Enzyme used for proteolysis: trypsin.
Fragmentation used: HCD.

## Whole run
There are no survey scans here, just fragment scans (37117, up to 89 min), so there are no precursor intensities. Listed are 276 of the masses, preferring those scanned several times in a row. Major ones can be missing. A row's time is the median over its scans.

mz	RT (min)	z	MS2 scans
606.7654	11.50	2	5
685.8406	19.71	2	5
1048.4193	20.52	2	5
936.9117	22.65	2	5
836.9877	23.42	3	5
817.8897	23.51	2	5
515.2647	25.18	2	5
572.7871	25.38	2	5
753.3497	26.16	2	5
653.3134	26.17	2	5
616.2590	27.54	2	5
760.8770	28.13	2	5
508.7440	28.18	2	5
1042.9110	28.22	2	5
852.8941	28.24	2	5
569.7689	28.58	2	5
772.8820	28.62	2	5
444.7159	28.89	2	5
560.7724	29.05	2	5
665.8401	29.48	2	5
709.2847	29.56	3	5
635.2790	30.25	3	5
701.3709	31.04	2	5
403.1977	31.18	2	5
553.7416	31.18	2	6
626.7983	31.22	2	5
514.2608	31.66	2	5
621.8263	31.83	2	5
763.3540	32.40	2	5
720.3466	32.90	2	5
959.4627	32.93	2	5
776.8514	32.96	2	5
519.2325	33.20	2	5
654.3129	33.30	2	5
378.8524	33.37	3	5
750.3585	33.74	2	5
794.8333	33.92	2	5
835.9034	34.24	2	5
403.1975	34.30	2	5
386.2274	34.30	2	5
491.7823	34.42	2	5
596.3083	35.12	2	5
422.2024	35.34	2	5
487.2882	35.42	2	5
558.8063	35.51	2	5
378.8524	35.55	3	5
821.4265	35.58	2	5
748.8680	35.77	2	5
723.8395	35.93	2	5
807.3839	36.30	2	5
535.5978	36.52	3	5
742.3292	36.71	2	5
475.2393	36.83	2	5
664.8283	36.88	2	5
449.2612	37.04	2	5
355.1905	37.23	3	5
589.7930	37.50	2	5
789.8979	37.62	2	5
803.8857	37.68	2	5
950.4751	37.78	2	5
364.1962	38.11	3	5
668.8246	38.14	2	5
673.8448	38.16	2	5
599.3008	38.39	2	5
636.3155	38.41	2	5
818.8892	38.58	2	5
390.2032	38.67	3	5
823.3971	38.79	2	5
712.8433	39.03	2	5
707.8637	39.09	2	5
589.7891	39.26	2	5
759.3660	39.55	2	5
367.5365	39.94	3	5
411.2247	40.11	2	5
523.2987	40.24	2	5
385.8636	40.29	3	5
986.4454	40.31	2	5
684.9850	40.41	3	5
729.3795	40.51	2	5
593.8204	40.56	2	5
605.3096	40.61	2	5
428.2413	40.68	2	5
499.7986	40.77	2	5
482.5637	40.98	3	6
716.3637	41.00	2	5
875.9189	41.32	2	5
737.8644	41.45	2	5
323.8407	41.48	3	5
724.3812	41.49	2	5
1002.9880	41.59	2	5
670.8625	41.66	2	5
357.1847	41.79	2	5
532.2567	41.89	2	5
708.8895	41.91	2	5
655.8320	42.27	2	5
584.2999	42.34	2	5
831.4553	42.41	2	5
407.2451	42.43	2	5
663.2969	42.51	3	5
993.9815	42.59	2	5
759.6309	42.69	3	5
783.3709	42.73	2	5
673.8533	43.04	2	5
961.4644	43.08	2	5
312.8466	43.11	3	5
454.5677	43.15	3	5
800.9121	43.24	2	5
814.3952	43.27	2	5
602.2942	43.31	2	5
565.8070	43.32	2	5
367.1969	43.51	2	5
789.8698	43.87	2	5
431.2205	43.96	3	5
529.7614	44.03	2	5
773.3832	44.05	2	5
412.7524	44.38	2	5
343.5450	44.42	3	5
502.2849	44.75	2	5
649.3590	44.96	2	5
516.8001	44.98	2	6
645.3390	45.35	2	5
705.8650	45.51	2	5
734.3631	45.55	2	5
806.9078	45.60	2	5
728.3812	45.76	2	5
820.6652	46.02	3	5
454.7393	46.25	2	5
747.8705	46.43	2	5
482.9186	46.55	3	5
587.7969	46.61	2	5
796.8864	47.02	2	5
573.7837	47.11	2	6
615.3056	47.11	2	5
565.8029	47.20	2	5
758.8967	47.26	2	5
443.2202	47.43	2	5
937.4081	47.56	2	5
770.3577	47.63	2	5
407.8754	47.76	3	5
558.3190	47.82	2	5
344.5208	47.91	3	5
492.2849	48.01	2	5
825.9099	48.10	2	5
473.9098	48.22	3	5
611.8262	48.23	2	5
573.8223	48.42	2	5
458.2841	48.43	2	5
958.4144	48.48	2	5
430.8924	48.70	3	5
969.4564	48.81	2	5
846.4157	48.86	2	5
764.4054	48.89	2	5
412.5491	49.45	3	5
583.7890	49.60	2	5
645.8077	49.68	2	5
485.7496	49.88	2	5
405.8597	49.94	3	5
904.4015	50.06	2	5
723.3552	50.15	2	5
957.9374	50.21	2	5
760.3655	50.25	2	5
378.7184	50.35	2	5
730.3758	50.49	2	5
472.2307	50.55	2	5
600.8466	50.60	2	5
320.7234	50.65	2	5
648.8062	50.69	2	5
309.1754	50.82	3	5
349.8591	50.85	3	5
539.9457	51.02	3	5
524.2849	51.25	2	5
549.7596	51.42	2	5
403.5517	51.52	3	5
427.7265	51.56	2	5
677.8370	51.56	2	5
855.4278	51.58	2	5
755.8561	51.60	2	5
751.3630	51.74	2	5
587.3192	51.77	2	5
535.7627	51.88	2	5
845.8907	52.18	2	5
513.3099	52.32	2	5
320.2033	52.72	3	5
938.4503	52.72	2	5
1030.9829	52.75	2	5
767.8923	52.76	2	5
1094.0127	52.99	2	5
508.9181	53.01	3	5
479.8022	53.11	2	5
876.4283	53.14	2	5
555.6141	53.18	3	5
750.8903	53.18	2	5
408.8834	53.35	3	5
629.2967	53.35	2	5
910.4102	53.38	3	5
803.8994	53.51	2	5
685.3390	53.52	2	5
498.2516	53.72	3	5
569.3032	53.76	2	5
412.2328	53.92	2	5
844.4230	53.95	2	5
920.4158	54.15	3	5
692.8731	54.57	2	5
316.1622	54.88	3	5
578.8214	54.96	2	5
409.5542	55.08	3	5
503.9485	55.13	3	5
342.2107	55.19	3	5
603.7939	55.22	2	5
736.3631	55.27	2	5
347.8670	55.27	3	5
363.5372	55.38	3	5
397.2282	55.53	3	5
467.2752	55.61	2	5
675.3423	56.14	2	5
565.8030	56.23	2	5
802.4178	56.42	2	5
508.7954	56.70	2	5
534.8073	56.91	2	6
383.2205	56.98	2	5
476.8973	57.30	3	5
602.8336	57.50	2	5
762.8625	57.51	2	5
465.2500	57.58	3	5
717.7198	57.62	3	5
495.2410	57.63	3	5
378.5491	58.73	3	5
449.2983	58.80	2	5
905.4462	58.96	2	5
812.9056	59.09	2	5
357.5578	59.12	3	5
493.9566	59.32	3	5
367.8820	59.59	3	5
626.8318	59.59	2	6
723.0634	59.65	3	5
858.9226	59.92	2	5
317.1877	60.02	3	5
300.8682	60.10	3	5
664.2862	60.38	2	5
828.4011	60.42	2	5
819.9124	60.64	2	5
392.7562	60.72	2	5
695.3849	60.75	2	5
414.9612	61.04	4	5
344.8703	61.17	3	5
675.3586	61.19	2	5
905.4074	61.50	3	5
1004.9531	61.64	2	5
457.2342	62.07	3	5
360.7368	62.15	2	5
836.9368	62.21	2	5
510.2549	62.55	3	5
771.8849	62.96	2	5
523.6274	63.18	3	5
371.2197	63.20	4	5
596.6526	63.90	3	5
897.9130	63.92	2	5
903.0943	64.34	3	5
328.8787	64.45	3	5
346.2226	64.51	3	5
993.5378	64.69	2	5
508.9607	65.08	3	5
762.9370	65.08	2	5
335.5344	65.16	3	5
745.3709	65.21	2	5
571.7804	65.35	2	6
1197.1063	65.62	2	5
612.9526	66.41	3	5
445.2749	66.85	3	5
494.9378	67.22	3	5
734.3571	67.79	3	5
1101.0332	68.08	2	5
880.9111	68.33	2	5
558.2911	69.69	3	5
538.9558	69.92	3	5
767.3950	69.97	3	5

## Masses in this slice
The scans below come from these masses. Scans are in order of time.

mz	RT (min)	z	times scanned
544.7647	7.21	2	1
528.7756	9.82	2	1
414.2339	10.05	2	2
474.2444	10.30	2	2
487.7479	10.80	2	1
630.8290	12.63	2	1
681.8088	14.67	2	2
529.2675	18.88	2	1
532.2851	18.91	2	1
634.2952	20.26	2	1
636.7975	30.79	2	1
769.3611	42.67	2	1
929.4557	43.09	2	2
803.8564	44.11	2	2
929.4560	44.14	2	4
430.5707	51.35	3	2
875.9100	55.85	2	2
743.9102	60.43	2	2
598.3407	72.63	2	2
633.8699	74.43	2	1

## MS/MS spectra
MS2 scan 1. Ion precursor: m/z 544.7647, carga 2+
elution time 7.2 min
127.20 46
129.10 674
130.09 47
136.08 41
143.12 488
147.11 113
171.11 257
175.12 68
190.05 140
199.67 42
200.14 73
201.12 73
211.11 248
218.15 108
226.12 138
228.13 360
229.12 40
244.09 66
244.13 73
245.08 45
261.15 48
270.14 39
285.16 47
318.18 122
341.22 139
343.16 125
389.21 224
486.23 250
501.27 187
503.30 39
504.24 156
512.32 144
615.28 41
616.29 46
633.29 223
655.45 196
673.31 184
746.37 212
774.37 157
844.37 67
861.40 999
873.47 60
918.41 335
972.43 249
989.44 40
Proposed peptides:
* VQDIEDAGNK | firm, 99%
Fragment assignments: 861.40 (y8) | 129.10 (y1-H2O) | 228.13 (b2) | 486.23 (y5-H2O) | 972.43 (y9-NH3) | 211.11 (b2-NH3) | 389.21 (y4) | 633.29 (y6) | 746.37 (y7) | 504.24 (y5) | 343.16 (b3) | 318.18 (y3) | 147.11 (y1) | 201.12 (int. DI-CO) | 200.14 (a2) | 244.13 (y2-NH3) | 844.37 (y8-NH3) | 244.09 (int. QD) | 261.15 (y2) | 130.09 (y1-NH3) | 245.08 (int. ED) | 615.28 (y6-H2O) | 989.44 (y9) | 229.12 (int. DI)

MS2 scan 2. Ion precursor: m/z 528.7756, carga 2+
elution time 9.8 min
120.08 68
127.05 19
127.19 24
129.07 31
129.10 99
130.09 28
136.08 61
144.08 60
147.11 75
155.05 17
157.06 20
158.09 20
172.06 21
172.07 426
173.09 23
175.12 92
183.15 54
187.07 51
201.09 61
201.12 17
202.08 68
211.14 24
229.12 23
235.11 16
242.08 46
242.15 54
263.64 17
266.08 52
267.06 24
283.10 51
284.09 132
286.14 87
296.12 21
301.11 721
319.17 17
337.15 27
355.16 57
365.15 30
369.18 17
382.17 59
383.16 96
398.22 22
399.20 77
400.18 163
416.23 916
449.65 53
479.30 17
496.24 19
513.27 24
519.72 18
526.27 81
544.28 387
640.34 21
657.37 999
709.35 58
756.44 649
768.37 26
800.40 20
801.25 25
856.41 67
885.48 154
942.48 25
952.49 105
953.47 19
Proposed peptides:
* NGEVLQPSGR | firm, 99%
Fragment assignments: 657.37 (y6) | 416.23 (y4) | 301.11 (b3) | 756.44 (y7) | 172.07 (b2) | 544.28 (y5) | 400.18 (b4) | 885.48 (y8) | 284.09 (b3-NH3) | 383.16 (b4-NH3) | 175.12 (y1) | 286.14 (int. GEV) | 526.27 (y5-H2O) | 399.20 (y4-NH3) | 144.08 (a2) | 382.17 (b4-H2O) | 242.15 (int. LQ) | 283.10 (b3-H2O) | 187.07 (int. GE) | 513.27 (b5) | 229.12 (int. EV) | 398.22 (y4-H2O) | 640.34 (y6-NH3) | 158.09 (y1-NH3) | 496.24 (b5-NH3) | 201.12 (int. EV-CO) | 319.17 (y3) | 155.05 (b2-NH3) | 263.64 (y5-H2O^2)

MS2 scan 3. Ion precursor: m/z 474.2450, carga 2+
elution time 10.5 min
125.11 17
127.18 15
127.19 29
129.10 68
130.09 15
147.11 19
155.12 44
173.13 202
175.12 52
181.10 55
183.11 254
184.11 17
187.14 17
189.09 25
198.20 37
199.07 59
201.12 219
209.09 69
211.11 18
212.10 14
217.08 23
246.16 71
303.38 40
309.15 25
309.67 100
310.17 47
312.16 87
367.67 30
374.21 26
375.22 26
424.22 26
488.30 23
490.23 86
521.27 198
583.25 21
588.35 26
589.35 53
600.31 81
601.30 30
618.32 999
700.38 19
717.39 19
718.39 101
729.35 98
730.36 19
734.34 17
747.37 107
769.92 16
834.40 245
Proposed peptides:
* LSEPPNYK | firm, 99%
Fragment assignments: 618.32 (y5) | 183.11 (b2-H2O) | 834.40 (y7) | 201.12 (b2) | 173.13 (a2) | 521.27 (y4) | 747.37 (y6) | 309.67 (y5^2) | 729.35 (y6-H2O) | 312.16 (b3-H2O) | 129.10 (y1-H2O) | 199.07 (int. SE-H2O) | 310.17 (y2) | 601.30 (y5-NH3) | 424.22 (y3) | 309.15 (int. PPN) | 189.09 (int. SE-CO) | 217.08 (int. SE) | 147.11 (y1) | 130.09 (y1-NH3) | 212.10 (int. PN)

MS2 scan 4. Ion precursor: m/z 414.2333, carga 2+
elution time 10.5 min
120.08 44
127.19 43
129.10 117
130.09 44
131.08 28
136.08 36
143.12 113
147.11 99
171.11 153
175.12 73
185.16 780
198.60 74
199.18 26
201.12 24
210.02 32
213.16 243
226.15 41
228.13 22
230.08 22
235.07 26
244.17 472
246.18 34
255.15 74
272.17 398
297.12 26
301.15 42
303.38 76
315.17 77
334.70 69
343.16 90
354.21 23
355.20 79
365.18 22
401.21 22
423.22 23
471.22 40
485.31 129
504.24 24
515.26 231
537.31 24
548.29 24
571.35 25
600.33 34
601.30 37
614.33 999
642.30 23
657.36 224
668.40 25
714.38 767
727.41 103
Proposed peptides:
* IGGDIQPK | firm, 99%
Fragment assignments: 714.38 (y7) | 244.17 (y2) | 657.36 (y6) | 171.11 (b2) | 485.31 (y4) | 129.10 (y1-H2O) | 143.12 (a2) | 147.11 (y1) | 343.16 (b4) | 355.20 (y3-NH3) | 315.17 (a4) | 130.09 (y1-NH3) | 226.15 (y2-H2O) | 600.33 (y5) | 354.21 (y3-H2O) | 228.13 (b3) | 230.08 (int. GGD)

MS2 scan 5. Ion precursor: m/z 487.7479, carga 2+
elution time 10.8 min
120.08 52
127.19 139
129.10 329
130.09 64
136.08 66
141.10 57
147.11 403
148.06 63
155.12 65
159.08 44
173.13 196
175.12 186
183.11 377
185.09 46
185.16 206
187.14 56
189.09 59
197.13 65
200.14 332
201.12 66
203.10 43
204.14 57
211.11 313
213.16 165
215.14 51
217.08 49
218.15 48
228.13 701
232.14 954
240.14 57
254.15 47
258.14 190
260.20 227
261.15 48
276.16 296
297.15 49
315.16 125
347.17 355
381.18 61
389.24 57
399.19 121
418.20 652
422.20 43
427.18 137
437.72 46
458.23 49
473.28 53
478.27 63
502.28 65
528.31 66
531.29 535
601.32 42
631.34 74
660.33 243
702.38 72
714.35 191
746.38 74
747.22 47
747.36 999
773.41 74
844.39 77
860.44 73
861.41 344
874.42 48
Proposed peptides:
* LNSELAN[+0.9840]GR | tentative, 50%
* LNSEIAN[+0.9840]GR | tentative, 50%
These differ only by I and L, which have the same mass.
Fragment assignments (first sequence): 747.36 (y7) | 232.14 (y2) | 228.13 (b2) | 418.20 (y4) | 531.29 (y5) | 347.17 (y3) | 861.41 (y8) | 200.14 (a2) | 211.11 (b2-NH3) | 660.33 (y6) | 175.12 (y1) | 427.18 (b4-NH3) | 315.16 (b3) | 844.39 (y8-NH3) | 189.09 (int. SE-CO) | 217.08 (int. SE) | 297.15 (b3-H2O) | 422.20 (y8-H2O^2)

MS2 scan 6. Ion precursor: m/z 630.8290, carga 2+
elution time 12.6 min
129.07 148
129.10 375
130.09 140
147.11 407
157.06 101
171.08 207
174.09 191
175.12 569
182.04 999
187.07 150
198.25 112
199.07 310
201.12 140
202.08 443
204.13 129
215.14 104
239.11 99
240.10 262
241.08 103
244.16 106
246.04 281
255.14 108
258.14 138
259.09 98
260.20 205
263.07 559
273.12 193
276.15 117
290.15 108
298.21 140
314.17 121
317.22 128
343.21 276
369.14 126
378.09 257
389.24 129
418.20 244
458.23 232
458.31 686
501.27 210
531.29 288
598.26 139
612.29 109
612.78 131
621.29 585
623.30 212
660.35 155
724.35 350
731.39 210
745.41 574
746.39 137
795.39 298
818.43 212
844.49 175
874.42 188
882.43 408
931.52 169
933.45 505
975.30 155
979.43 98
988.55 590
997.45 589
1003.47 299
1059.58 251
Proposed peptides:
* NSAGSVNSNAVLK | firm, 99%
Fragment assignments: 988.55 (y10) | 745.41 (y7) | 202.08 (b2) | 147.11 (y1) | 129.10 (y1-H2O) | 1059.58 (y11) | 260.20 (y2) | 273.12 (b3) | 174.09 (a2) | 844.49 (y8) | 931.52 (y9) | 130.09 (y1-NH3)

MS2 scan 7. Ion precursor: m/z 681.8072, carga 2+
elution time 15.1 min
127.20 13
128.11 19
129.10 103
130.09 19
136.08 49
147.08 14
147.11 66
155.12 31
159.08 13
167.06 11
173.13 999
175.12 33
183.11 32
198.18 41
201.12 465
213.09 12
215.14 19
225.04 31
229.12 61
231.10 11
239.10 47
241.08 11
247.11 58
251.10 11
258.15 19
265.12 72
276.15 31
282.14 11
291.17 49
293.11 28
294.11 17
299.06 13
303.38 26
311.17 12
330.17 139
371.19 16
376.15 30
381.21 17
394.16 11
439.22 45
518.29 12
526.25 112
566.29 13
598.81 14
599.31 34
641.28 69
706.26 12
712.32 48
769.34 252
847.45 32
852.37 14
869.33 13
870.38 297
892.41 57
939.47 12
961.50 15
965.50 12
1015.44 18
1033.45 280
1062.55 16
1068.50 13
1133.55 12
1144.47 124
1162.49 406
Proposed peptides:
* TVEYTGADSYEK | firm, 99%
Fragment assignments: 173.13 (a2) | 201.12 (b2) | 1162.49 (y10) | 870.38 (y8) | 1033.45 (y9) | 769.34 (y7) | 330.17 (b3) | 1144.47 (y10-H2O) | 526.25 (y4) | 129.10 (y1-H2O) | 265.12 (int. YT) | 641.28 (y5) | 147.11 (y1) | 247.11 (int. YT-H2O) | 136.08 (immonium Y) | 712.32 (y6) | 439.22 (y3) | 183.11 (b2-H2O) | 276.15 (y2) | 376.15 (int. EYT-H2O) | 293.11 (int. EY) | 130.09 (y1-NH3) | 258.15 (y2-H2O) | 1015.44 (y9-H2O) | 852.37 (y8-H2O) | 159.08 (int. TG) | 251.10 (int. SY) | 394.16 (int. EYT)
Likely co-fragmented peptide: EVATNSELVQSGK, 2+, precursor 681.35. Ions: 229.12 (b2) | 291.17 (y3) | 518.29 (y5) | 847.45 (y8) | 961.50 (y9) | 1062.55 (y10)

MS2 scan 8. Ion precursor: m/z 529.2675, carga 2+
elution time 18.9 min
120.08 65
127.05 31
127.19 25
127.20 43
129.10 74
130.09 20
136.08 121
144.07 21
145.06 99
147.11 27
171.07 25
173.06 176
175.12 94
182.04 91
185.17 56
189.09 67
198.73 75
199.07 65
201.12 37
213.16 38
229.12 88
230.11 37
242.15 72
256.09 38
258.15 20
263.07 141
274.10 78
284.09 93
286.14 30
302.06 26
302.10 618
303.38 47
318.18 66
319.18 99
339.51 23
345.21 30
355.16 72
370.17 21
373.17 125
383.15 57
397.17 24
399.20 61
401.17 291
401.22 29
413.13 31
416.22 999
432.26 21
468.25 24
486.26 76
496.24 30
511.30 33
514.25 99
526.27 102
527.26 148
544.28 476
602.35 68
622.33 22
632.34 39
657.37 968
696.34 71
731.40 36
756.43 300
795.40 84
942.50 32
Against scan 2, this peptide measures about 0.98 Da heavier. Recurring here: that scan's y1, y4, y5, y6 and y7. Shifted by that mass: that scan's b2 to 173.06, b3 to 302.10, b4 to 401.17, b5 to 514.25.
Proposed peptides:
* N[+0.9840]GEVLQPSGR | firm, 99%
Fragment assignments: 416.22 (y4) | 657.37 (y6) | 302.10 (b3) | 544.28 (y5) | 756.43 (y7) | 401.17 (b4) | 173.06 (b2) | 527.26 (y5-NH3) | 373.17 (a4) | 526.27 (y5-H2O) | 514.25 (b5) | 145.06 (a2) | 175.12 (y1) | 284.09 (b3-H2O) | 229.12 (int. EV) | 274.10 (a3) | 486.26 (a5) | 242.15 (int. LQ) | 399.20 (y4-NH3) | 383.15 (b4-H2O) | 185.17 (int. VL-CO) | 213.16 (int. VL) | 201.12 (int. EV-CO) | 942.50 (y9) | 496.24 (b5-H2O) | 286.14 (int. GEV) | 370.17 (int. QPSG)

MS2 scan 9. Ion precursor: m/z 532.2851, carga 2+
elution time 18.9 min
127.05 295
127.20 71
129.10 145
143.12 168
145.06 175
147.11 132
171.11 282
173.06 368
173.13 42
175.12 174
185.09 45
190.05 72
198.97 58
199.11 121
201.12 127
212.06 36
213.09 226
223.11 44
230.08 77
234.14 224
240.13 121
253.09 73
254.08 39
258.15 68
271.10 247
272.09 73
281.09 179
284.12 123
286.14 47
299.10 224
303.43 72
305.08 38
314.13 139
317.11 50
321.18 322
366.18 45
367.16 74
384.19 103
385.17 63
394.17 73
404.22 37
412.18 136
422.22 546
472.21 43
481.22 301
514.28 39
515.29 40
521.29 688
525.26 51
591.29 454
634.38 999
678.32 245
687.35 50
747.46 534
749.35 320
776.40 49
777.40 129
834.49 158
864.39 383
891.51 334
Proposed peptides:
* GDGSLLVTSSK | firm, 99%
Fragment assignments: 634.38 (y6) | 521.29 (y5) | 422.22 (y4) | 747.46 (y7) | 173.06 (b2) | 891.51 (y9) | 321.18 (y3) | 234.14 (y2) | 299.10 (b4-H2O) | 145.06 (a2) | 834.49 (y8) | 129.10 (y1-H2O) | 412.18 (b5-H2O) | 147.11 (y1) | 201.12 (int. SL) | 240.13 (int. GSL-H2O) | 230.08 (b3) | 258.15 (int. GSL) | 525.26 (b6-H2O) | 317.11 (b4) | 173.13 (int. SL-CO) | 404.22 (y4-H2O) | 212.06 (b3-H2O)
Likely co-fragmented peptide: TPDASPFGDR, 2+, precursor 531.75. Ions: 175.12 (y1) | 199.11 (b2) | 314.13 (b3) | 385.17 (b4) | 472.21 (b5) | 591.29 (y5) | 678.32 (y6) | 749.35 (y7) | 864.39 (y8)

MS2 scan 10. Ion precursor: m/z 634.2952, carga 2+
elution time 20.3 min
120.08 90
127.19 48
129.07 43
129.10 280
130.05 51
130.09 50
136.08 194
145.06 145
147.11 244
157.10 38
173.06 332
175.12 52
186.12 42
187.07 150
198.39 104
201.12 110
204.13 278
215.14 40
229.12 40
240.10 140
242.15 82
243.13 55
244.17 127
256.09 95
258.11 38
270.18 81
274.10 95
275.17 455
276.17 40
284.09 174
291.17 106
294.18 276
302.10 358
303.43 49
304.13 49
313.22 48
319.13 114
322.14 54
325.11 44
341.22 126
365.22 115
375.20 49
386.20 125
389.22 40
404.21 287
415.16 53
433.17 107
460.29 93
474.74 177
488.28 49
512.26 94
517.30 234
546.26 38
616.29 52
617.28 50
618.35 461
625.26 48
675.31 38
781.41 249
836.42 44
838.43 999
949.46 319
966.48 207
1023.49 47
Proposed peptides:
* DGEQGYTLEAGK | firm, 99%
Fragment assignments: 838.43 (y8) | 618.35 (y6) | 275.17 (y3) | 302.10 (b3) | 173.06 (b2) | 949.46 (y9-NH3) | 404.21 (y4) | 129.10 (y1-H2O) | 204.13 (y2) | 781.41 (y7) | 147.11 (y1) | 517.30 (y5) | 966.48 (y9) | 136.08 (immonium Y) | 474.74 (y9-H2O^2) | 284.09 (b3-H2O) | 187.07 (int. GE) | 145.06 (a2) | 240.10 (int. EQ-H2O) | 386.20 (y4-H2O) | 274.10 (a3) | 243.13 (int. LE) | 322.14 (int. GYT) | 130.09 (y1-NH3) | 304.13 (int. GYT-H2O) | 129.07 (int. AG) | 186.12 (y2-H2O) | 215.14 (int. TL) | 258.11 (int. EQ)

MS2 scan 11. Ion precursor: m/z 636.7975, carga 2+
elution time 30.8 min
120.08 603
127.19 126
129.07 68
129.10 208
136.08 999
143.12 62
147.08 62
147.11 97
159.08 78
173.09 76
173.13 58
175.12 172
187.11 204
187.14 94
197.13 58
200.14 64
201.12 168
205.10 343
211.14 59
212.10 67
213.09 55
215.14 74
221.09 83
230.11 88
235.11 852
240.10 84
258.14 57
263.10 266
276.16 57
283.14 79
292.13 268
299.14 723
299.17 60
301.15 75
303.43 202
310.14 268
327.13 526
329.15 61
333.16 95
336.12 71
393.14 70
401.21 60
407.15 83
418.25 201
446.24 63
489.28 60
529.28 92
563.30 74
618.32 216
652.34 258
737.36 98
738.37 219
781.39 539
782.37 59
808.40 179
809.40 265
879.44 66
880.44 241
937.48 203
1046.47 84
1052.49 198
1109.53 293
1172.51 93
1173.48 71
Proposed peptides:
* YGDGVEYQVSR | firm, 99%
Fragment assignments: 136.08 (immonium Y) | 781.39 (y6) | 1109.53 (y10) | 652.34 (y5) | 880.44 (y7) | 937.48 (y8) | 1052.49 (y9) | 175.12 (y1) | 221.09 (b2) | 336.12 (b3) | 393.14 (b4) | 329.15 (int. GDGV) | 489.28 (y4)

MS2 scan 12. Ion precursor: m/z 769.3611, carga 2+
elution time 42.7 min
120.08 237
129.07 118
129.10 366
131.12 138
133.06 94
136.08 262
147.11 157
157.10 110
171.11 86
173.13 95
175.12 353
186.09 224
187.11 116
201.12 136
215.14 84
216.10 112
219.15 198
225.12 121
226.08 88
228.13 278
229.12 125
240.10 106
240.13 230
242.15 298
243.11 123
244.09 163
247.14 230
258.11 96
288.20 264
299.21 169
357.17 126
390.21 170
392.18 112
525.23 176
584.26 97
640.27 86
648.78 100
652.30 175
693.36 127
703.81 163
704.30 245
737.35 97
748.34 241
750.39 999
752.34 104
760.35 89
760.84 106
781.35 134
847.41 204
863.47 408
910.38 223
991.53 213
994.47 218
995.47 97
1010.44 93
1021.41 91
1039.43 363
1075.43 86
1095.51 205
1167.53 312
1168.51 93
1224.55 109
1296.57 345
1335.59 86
Proposed peptides:
* GQQETFVNC[+57.0215]ADIR | firm, 99%
Fragment assignments: 175.12 (y1) | 288.20 (y2) | 748.34 (y6) | 120.08 (immonium F) | 186.09 (b2) | 994.47 (y8) | 1095.51 (y9) | 847.41 (y7) | 760.84 (precursor-NH3^2) | 760.35 (precursor-H2O^2) | 1335.59 (y11-NH3)
Likely co-fragmented peptide: VGAVDM[+15.9949]DDQQNQQLGGQYGIR, 3+, precursor 770.03. Ions: 157.10 (b2) | 228.13 (b3) | 750.39 (y7) | 863.47 (y8) | 991.53 (y9) | 1075.43 (b10)

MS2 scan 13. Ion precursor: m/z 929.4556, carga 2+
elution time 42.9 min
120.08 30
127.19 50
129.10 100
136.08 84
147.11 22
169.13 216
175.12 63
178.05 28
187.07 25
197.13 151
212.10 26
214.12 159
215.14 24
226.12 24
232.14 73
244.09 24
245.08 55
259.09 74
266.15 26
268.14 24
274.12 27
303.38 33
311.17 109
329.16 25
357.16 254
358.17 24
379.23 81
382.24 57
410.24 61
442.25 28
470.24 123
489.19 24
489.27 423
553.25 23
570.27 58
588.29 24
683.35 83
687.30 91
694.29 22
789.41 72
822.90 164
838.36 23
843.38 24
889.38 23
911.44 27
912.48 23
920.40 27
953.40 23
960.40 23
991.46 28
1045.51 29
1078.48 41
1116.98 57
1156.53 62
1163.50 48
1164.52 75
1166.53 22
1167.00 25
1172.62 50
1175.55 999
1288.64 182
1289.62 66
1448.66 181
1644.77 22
Proposed peptides:
* VNPVC[+57.0215]LPSSDSNVPTGSK | firm, 99%
Fragment assignments: 1175.55 (y12) | 489.27 (y5) | 357.16 (int. PVC[+57.0215]) | 169.13 (int. PV-CO) | 1288.64 (y13) | 1448.66 (y14) | 822.90 (y16^2) | 214.12 (b2) | 197.13 (int. PV) | 470.24 (int. PVC[+57.0215]L) | 311.17 (b3) | 129.10 (y1-H2O) | 683.35 (b6) | 789.41 (y8) | 1156.53 (b11) | 410.24 (b4) | 570.27 (b5) | 382.24 (a4) | 991.46 (y10) | 274.12 (int. C[+57.0215]L) | 212.10 (int. NP) | 588.29 (y12^2) | 553.25 (b5-NH3) | 1644.77 (y16) | 147.11 (y1)

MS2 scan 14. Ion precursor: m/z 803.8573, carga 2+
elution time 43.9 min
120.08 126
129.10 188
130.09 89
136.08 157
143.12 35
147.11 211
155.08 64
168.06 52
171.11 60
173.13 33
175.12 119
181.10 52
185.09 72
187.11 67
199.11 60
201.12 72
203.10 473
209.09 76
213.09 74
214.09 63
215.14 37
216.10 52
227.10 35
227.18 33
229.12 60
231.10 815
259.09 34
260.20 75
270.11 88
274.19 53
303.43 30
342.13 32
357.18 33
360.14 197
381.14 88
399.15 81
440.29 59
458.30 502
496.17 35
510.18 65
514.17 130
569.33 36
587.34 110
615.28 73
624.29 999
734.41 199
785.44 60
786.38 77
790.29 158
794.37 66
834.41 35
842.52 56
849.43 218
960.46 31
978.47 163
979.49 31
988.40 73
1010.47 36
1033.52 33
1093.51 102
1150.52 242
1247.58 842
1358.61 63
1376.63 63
Proposed peptides:
* TEEPGDEDFEPTIK | firm, 99%
Fragment assignments: 624.29 (y11^2) | 1247.58 (y11) | 231.10 (b2) | 458.30 (y4) | 203.10 (a2) | 1150.52 (y10) | 849.43 (y7) | 147.11 (y1) | 734.41 (y6) | 360.14 (b3) | 129.10 (y1-H2O) | 514.17 (int. PGDED) | 120.08 (immonium F) | 587.34 (y5) | 1093.51 (y9) | 130.09 (y1-NH3) | 270.11 (int. PGD) | 399.15 (int. EPGD) | 209.09 (int. EP-H2O) | 260.20 (y2) | 213.09 (b2-H2O) | 615.28 (y11-H2O^2) | 155.08 (int. PG) | 1376.63 (y12) | 1358.61 (y12-H2O) | 199.11 (int. PT) | 171.11 (int. PT-CO) | 440.29 (y4-H2O) | 181.10 (int. PT-H2O) | 215.14 (int. TI) | 569.33 (y5-H2O) | 227.10 (int. EP) | 259.09 (int. EE) | 342.13 (b3-H2O) | 960.46 (y8-H2O)

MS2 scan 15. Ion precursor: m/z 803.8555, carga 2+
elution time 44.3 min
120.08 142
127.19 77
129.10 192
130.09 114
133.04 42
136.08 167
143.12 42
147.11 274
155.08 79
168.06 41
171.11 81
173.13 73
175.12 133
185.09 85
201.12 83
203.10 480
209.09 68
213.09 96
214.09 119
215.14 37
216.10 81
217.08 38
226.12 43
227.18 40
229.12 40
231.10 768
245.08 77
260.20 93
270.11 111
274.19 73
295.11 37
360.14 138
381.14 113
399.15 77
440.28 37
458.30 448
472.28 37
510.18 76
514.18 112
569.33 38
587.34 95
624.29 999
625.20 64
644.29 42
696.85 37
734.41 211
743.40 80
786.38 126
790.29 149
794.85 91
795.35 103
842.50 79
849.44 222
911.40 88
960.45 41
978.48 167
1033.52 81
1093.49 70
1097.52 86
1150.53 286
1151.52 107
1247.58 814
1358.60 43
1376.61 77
The same precursor as scan 14 and at about the same time. Recurring here: that scan's y5, y6, y7, y9, y10, y11, y11^2 and y12.
Proposed peptides:
* TEEPGDEDFEPTIK | firm, 99%
Fragment assignments: 624.29 (y11^2) | 1247.58 (y11) | 231.10 (b2) | 203.10 (a2) | 458.30 (y4) | 1150.53 (y10) | 147.11 (y1) | 849.44 (y7) | 734.41 (y6) | 129.10 (y1-H2O) | 978.48 (y8) | 120.08 (immonium F) | 360.14 (b3) | 130.09 (y1-NH3) | 514.18 (int. PGDED) | 270.11 (int. PGD) | 795.35 (precursor-NH3^2) | 213.09 (b2-H2O) | 587.34 (y5) | 260.20 (y2) | 794.85 (precursor-H2O^2) | 155.08 (int. PG) | 399.15 (int. EPGD) | 1376.61 (y12) | 245.08 (int. DE) | 1093.49 (y9) | 1358.60 (y12-H2O) | 960.45 (y8-H2O) | 217.08 (int. DE-CO) | 569.33 (y5-H2O) | 440.28 (y4-H2O) | 215.14 (int. TI)

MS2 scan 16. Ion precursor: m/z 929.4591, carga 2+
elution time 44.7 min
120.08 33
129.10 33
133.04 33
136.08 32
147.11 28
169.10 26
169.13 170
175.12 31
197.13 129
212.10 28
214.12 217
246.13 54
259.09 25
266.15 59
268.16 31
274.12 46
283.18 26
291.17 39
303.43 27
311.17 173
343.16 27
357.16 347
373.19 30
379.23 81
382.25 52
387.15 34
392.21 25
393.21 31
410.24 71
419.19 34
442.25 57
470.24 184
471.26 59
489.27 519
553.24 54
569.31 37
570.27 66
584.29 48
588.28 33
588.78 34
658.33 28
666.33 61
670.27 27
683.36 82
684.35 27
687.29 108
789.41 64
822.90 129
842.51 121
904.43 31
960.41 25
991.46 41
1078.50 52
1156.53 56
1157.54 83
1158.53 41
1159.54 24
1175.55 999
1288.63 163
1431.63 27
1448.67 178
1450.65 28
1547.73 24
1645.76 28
The same precursor as scan 13, but 2 min later. The peaks in common include scan 13's y5, y8, y10, y12, y12^2, y13, y14 and y16^2.
Proposed peptides:
* VNPVC[+57.0215]LPSSDSNVPTGSK | firm, 99%
Fragment assignments: 1175.55 (y12) | 489.27 (y5) | 357.16 (int. PVC[+57.0215]) | 214.12 (b2) | 470.24 (int. PVC[+57.0215]L) | 1448.67 (y14) | 311.17 (b3) | 169.13 (int. PV-CO) | 1288.63 (y13) | 822.90 (y16^2) | 197.13 (int. PV) | 1157.54 (y12-H2O) | 683.36 (b6) | 410.24 (b4) | 570.27 (b5) | 789.41 (y8) | 666.33 (b6-NH3) | 471.26 (y5-H2O) | 1156.53 (b11) | 553.24 (b5-NH3) | 246.13 (int. C[+57.0215]L-CO) | 382.25 (a4) | 1078.50 (y11) | 274.12 (int. C[+57.0215]L) | 1158.53 (y12-NH3) | 991.46 (y10) | 291.17 (y3) | 588.78 (y12^2+i) | 387.15 (int. PSSD) | 133.04 (immonium C(cam)) | 129.10 (y1-H2O) | 588.28 (y12^2) | 393.21 (b4-NH3) | 904.43 (y9) | 373.19 (int. VC[+57.0215]L) | 147.11 (y1) | 212.10 (int. NP) | 1431.63 (y14-NH3) | 343.16 (int. PTGS) | 283.18 (a3) | 392.21 (y4) | 1547.73 (y15)

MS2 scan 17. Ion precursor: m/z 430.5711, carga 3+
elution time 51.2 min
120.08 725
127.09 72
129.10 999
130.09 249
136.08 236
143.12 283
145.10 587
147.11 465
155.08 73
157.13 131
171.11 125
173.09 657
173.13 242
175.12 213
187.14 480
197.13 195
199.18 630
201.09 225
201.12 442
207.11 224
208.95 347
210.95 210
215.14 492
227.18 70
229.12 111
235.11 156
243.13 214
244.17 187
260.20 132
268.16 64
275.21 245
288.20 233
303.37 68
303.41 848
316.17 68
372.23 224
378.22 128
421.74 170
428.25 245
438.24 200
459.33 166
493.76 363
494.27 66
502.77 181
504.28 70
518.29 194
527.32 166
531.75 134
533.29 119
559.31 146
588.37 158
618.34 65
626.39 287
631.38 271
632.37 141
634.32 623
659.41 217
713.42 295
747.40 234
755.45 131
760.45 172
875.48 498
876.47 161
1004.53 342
Proposed peptides:
* ATIEDTAEAIKK | firm, 99%
Fragment assignments: 129.10 (y1-H2O) | 173.09 (b2) | 145.10 (a2) | 875.48 (y8) | 147.11 (y1) | 493.76 (y9-H2O^2) | 1004.53 (y9) | 130.09 (y1-NH3) | 275.21 (y2) | 659.41 (y6) | 438.24 (y8^2) | 502.77 (y9^2) | 760.45 (y7) | 459.33 (y4) | 588.37 (y5) | 559.31 (y10^2) | 155.08 (b2-H2O) | 268.16 (b3-H2O)

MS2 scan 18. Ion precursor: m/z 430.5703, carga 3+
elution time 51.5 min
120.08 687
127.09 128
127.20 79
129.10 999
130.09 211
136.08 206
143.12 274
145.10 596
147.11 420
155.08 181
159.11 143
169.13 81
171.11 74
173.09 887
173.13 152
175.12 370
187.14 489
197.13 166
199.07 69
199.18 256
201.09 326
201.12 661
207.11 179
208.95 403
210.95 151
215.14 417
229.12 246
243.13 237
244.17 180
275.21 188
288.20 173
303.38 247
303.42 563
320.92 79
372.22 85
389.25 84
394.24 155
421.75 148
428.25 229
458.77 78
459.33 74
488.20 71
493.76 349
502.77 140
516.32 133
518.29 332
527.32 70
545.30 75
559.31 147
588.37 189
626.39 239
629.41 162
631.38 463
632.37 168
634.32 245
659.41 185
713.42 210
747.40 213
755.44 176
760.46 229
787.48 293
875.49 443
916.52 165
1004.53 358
Same precursor as scan 17 and at about the same time. Recurring here: scan 17's y4, y5, y6, y7, y8, y9, y9^2 and y10^2.
Proposed peptides:
* ATIEDTAEAIKK | firm, 99%
Fragment assignments: 129.10 (y1-H2O) | 173.09 (b2) | 145.10 (a2) | 875.49 (y8) | 147.11 (y1) | 1004.53 (y9) | 493.76 (y9-H2O^2) | 760.46 (y7) | 130.09 (y1-NH3) | 588.37 (y5) | 275.21 (y2) | 659.41 (y6) | 155.08 (b2-H2O) | 559.31 (y10^2) | 502.77 (y9^2) | 459.33 (y4)

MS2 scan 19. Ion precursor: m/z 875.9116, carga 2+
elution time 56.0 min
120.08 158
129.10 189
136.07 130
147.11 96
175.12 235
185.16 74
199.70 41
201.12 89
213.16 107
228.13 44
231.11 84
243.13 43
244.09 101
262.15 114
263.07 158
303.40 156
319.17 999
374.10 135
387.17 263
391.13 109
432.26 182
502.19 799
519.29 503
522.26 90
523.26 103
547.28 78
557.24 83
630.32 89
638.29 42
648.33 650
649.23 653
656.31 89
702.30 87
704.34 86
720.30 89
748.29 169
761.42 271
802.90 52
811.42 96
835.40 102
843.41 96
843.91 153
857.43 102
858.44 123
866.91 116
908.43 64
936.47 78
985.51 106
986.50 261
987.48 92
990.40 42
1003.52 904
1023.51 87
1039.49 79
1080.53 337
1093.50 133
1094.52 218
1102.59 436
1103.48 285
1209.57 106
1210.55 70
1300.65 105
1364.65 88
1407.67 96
Proposed peptides:
* AGTGGPTEGSFEILDGSR | good, 90%
Fragment assignments: 319.17 (y3) | 1080.53 (y10) | 175.12 (y1) | 120.08 (immonium F) | 866.91 (precursor-H2O^2) | 262.15 (y2) | 1209.57 (y11) | 1407.67 (y13) | 1023.51 (y9) | 704.34 (y13^2) | 547.28 (y5) | 936.47 (y8)

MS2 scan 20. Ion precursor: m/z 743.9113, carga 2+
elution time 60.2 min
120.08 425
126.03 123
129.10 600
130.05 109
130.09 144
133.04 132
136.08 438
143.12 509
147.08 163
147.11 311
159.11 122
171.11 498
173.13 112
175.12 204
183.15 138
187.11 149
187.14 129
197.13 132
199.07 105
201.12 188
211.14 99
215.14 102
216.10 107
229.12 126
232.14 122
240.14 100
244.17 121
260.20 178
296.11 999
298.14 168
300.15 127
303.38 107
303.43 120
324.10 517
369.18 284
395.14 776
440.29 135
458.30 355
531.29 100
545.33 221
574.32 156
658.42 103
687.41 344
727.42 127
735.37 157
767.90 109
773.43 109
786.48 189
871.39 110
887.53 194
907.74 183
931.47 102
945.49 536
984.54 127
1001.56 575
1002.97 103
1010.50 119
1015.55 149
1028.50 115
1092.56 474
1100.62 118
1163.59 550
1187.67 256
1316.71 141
Proposed peptides:
* AVESVNTVLNAELK | firm, 99%
Fragment assignments: 129.10 (y1-H2O) | 1001.56 (y9) | 143.12 (a2) | 171.11 (b2) | 687.41 (y6) | 147.11 (y1) | 369.18 (b4-H2O) | 1187.67 (y11) | 887.53 (y8) | 786.48 (y7) | 260.20 (y2) | 574.32 (y5) | 130.09 (y1-NH3) | 1316.71 (y12) | 984.54 (y9-NH3) | 300.15 (b3) | 1100.62 (y10)

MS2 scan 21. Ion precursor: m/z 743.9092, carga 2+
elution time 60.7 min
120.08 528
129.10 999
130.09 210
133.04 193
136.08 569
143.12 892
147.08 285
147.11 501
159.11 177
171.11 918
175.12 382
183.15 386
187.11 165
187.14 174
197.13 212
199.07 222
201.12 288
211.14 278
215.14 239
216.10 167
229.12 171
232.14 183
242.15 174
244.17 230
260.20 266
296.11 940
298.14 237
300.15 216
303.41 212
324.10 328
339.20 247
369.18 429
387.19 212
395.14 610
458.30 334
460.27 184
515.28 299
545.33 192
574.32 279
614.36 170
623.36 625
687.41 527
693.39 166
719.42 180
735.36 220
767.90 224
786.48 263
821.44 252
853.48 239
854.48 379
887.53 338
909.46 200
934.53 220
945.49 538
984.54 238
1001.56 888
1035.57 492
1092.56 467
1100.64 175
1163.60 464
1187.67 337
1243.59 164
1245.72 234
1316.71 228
The same precursor as scan 20 and at about the same time. Shared peaks include that scan's y5, y6, y7, y8, y9, y10, y11 and y12.
Proposed peptides:
* AVESVNTVLNAELK | firm, 99%
Fragment assignments: 129.10 (y1-H2O) | 171.11 (b2) | 143.12 (a2) | 1001.56 (y9) | 687.41 (y6) | 147.11 (y1) | 369.18 (b4-H2O) | 887.53 (y8) | 1187.67 (y11) | 574.32 (y5) | 260.20 (y2) | 786.48 (y7) | 984.54 (y9-NH3) | 1316.71 (y12) | 300.15 (b3) | 387.19 (b4) | 130.09 (y1-NH3) | 460.27 (y4) | 1100.64 (y10)

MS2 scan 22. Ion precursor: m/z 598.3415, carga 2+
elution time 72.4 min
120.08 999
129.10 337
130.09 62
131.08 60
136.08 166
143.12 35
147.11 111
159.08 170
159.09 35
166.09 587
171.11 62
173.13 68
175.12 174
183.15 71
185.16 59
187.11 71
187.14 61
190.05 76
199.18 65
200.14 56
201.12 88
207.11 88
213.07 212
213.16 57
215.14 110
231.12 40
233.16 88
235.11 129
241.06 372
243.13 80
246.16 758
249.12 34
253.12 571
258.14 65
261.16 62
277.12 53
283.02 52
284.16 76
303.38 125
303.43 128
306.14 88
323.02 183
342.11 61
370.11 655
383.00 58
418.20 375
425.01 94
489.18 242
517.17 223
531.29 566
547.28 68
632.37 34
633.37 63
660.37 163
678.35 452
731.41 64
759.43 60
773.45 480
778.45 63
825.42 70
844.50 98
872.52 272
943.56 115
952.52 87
Proposed peptides:
* VGFKDIIVASF | firm, 99%
Fragment assignments: 120.08 (immonium F) | 166.09 (y1) | 253.12 (y2) | 773.45 (b7) | 129.10 (a2) | 872.52 (b8) | 660.37 (b6) | 235.11 (y2-H2O) | 943.56 (b9) | 306.14 (y3-H2O) | 547.28 (b5) | 258.14 (int. VAS) | 632.37 (a6)

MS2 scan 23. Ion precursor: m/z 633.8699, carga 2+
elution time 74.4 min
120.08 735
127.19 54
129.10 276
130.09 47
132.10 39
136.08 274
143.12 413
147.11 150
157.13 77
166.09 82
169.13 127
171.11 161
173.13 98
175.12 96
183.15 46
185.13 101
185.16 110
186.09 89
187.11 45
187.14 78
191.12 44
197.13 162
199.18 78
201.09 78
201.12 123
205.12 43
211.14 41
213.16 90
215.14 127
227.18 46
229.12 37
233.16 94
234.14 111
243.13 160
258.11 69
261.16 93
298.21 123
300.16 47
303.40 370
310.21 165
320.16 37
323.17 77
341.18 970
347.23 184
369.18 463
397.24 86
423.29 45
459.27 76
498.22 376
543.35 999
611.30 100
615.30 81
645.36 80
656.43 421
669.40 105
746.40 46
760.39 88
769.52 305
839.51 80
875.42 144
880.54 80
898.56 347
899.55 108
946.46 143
Proposed peptides:
* [-17.0265]-QSGIEIIPVLSK | firm, 99%
Fragment assignments: 543.35 (y5) | 341.18 (a4) | 369.18 (b4) | 656.43 (y6) | 498.22 (b5) | 898.56 (y8) | 769.52 (y7) | 129.10 (y1-H2O) | 347.23 (y3) | 310.21 (int. IPV) | 147.11 (y1) | 234.14 (y2) | 611.30 (b6) | 397.24 (int. PVLS) | 880.54 (y8-H2O) | 130.09 (y1-NH3) | 300.16 (int. GIE) | 423.29 (int. IIPV)
Likely co-fragmented peptide: LM[+15.9949]LPVVIGLADDSVANVR, 3+, precursor 633.35. Ions: 175.12 (y1) | 459.27 (y4) | 645.36 (y6) | 669.40 (b6) | 760.39 (y7) | 839.51 (b8) | 875.42 (y8) | 946.46 (y9)

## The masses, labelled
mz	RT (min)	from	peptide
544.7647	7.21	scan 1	VQDIEDAGNK
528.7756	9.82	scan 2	NGEVLQPSGR
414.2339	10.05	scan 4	IGGDIQPK
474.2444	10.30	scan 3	LSEPPNYK
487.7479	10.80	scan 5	LNSELAN[+0.9840]GR (I or L uncertain)
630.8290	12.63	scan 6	NSAGSVNSNAVLK
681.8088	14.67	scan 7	TVEYTGADSYEK
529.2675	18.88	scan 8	N[+0.9840]GEVLQPSGR
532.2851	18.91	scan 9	GDGSLLVTSSK
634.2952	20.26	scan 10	DGEQGYTLEAGK
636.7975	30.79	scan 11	YGDGVEYQVSR
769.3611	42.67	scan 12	GQQETFVNC[+57.0215]ADIR
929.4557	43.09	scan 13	VNPVC[+57.0215]LPSSDSNVPTGSK
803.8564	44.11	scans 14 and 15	TEEPGDEDFEPTIK
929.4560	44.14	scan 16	VNPVC[+57.0215]LPSSDSNVPTGSK
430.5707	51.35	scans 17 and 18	ATIEDTAEAIKK
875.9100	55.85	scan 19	AGTGGPTEGSFEILDGSR
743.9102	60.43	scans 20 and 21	AVESVNTVLNAELK
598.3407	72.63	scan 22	VGFKDIIVASF
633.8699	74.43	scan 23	[-17.0265]-QSGIEIIPVLSK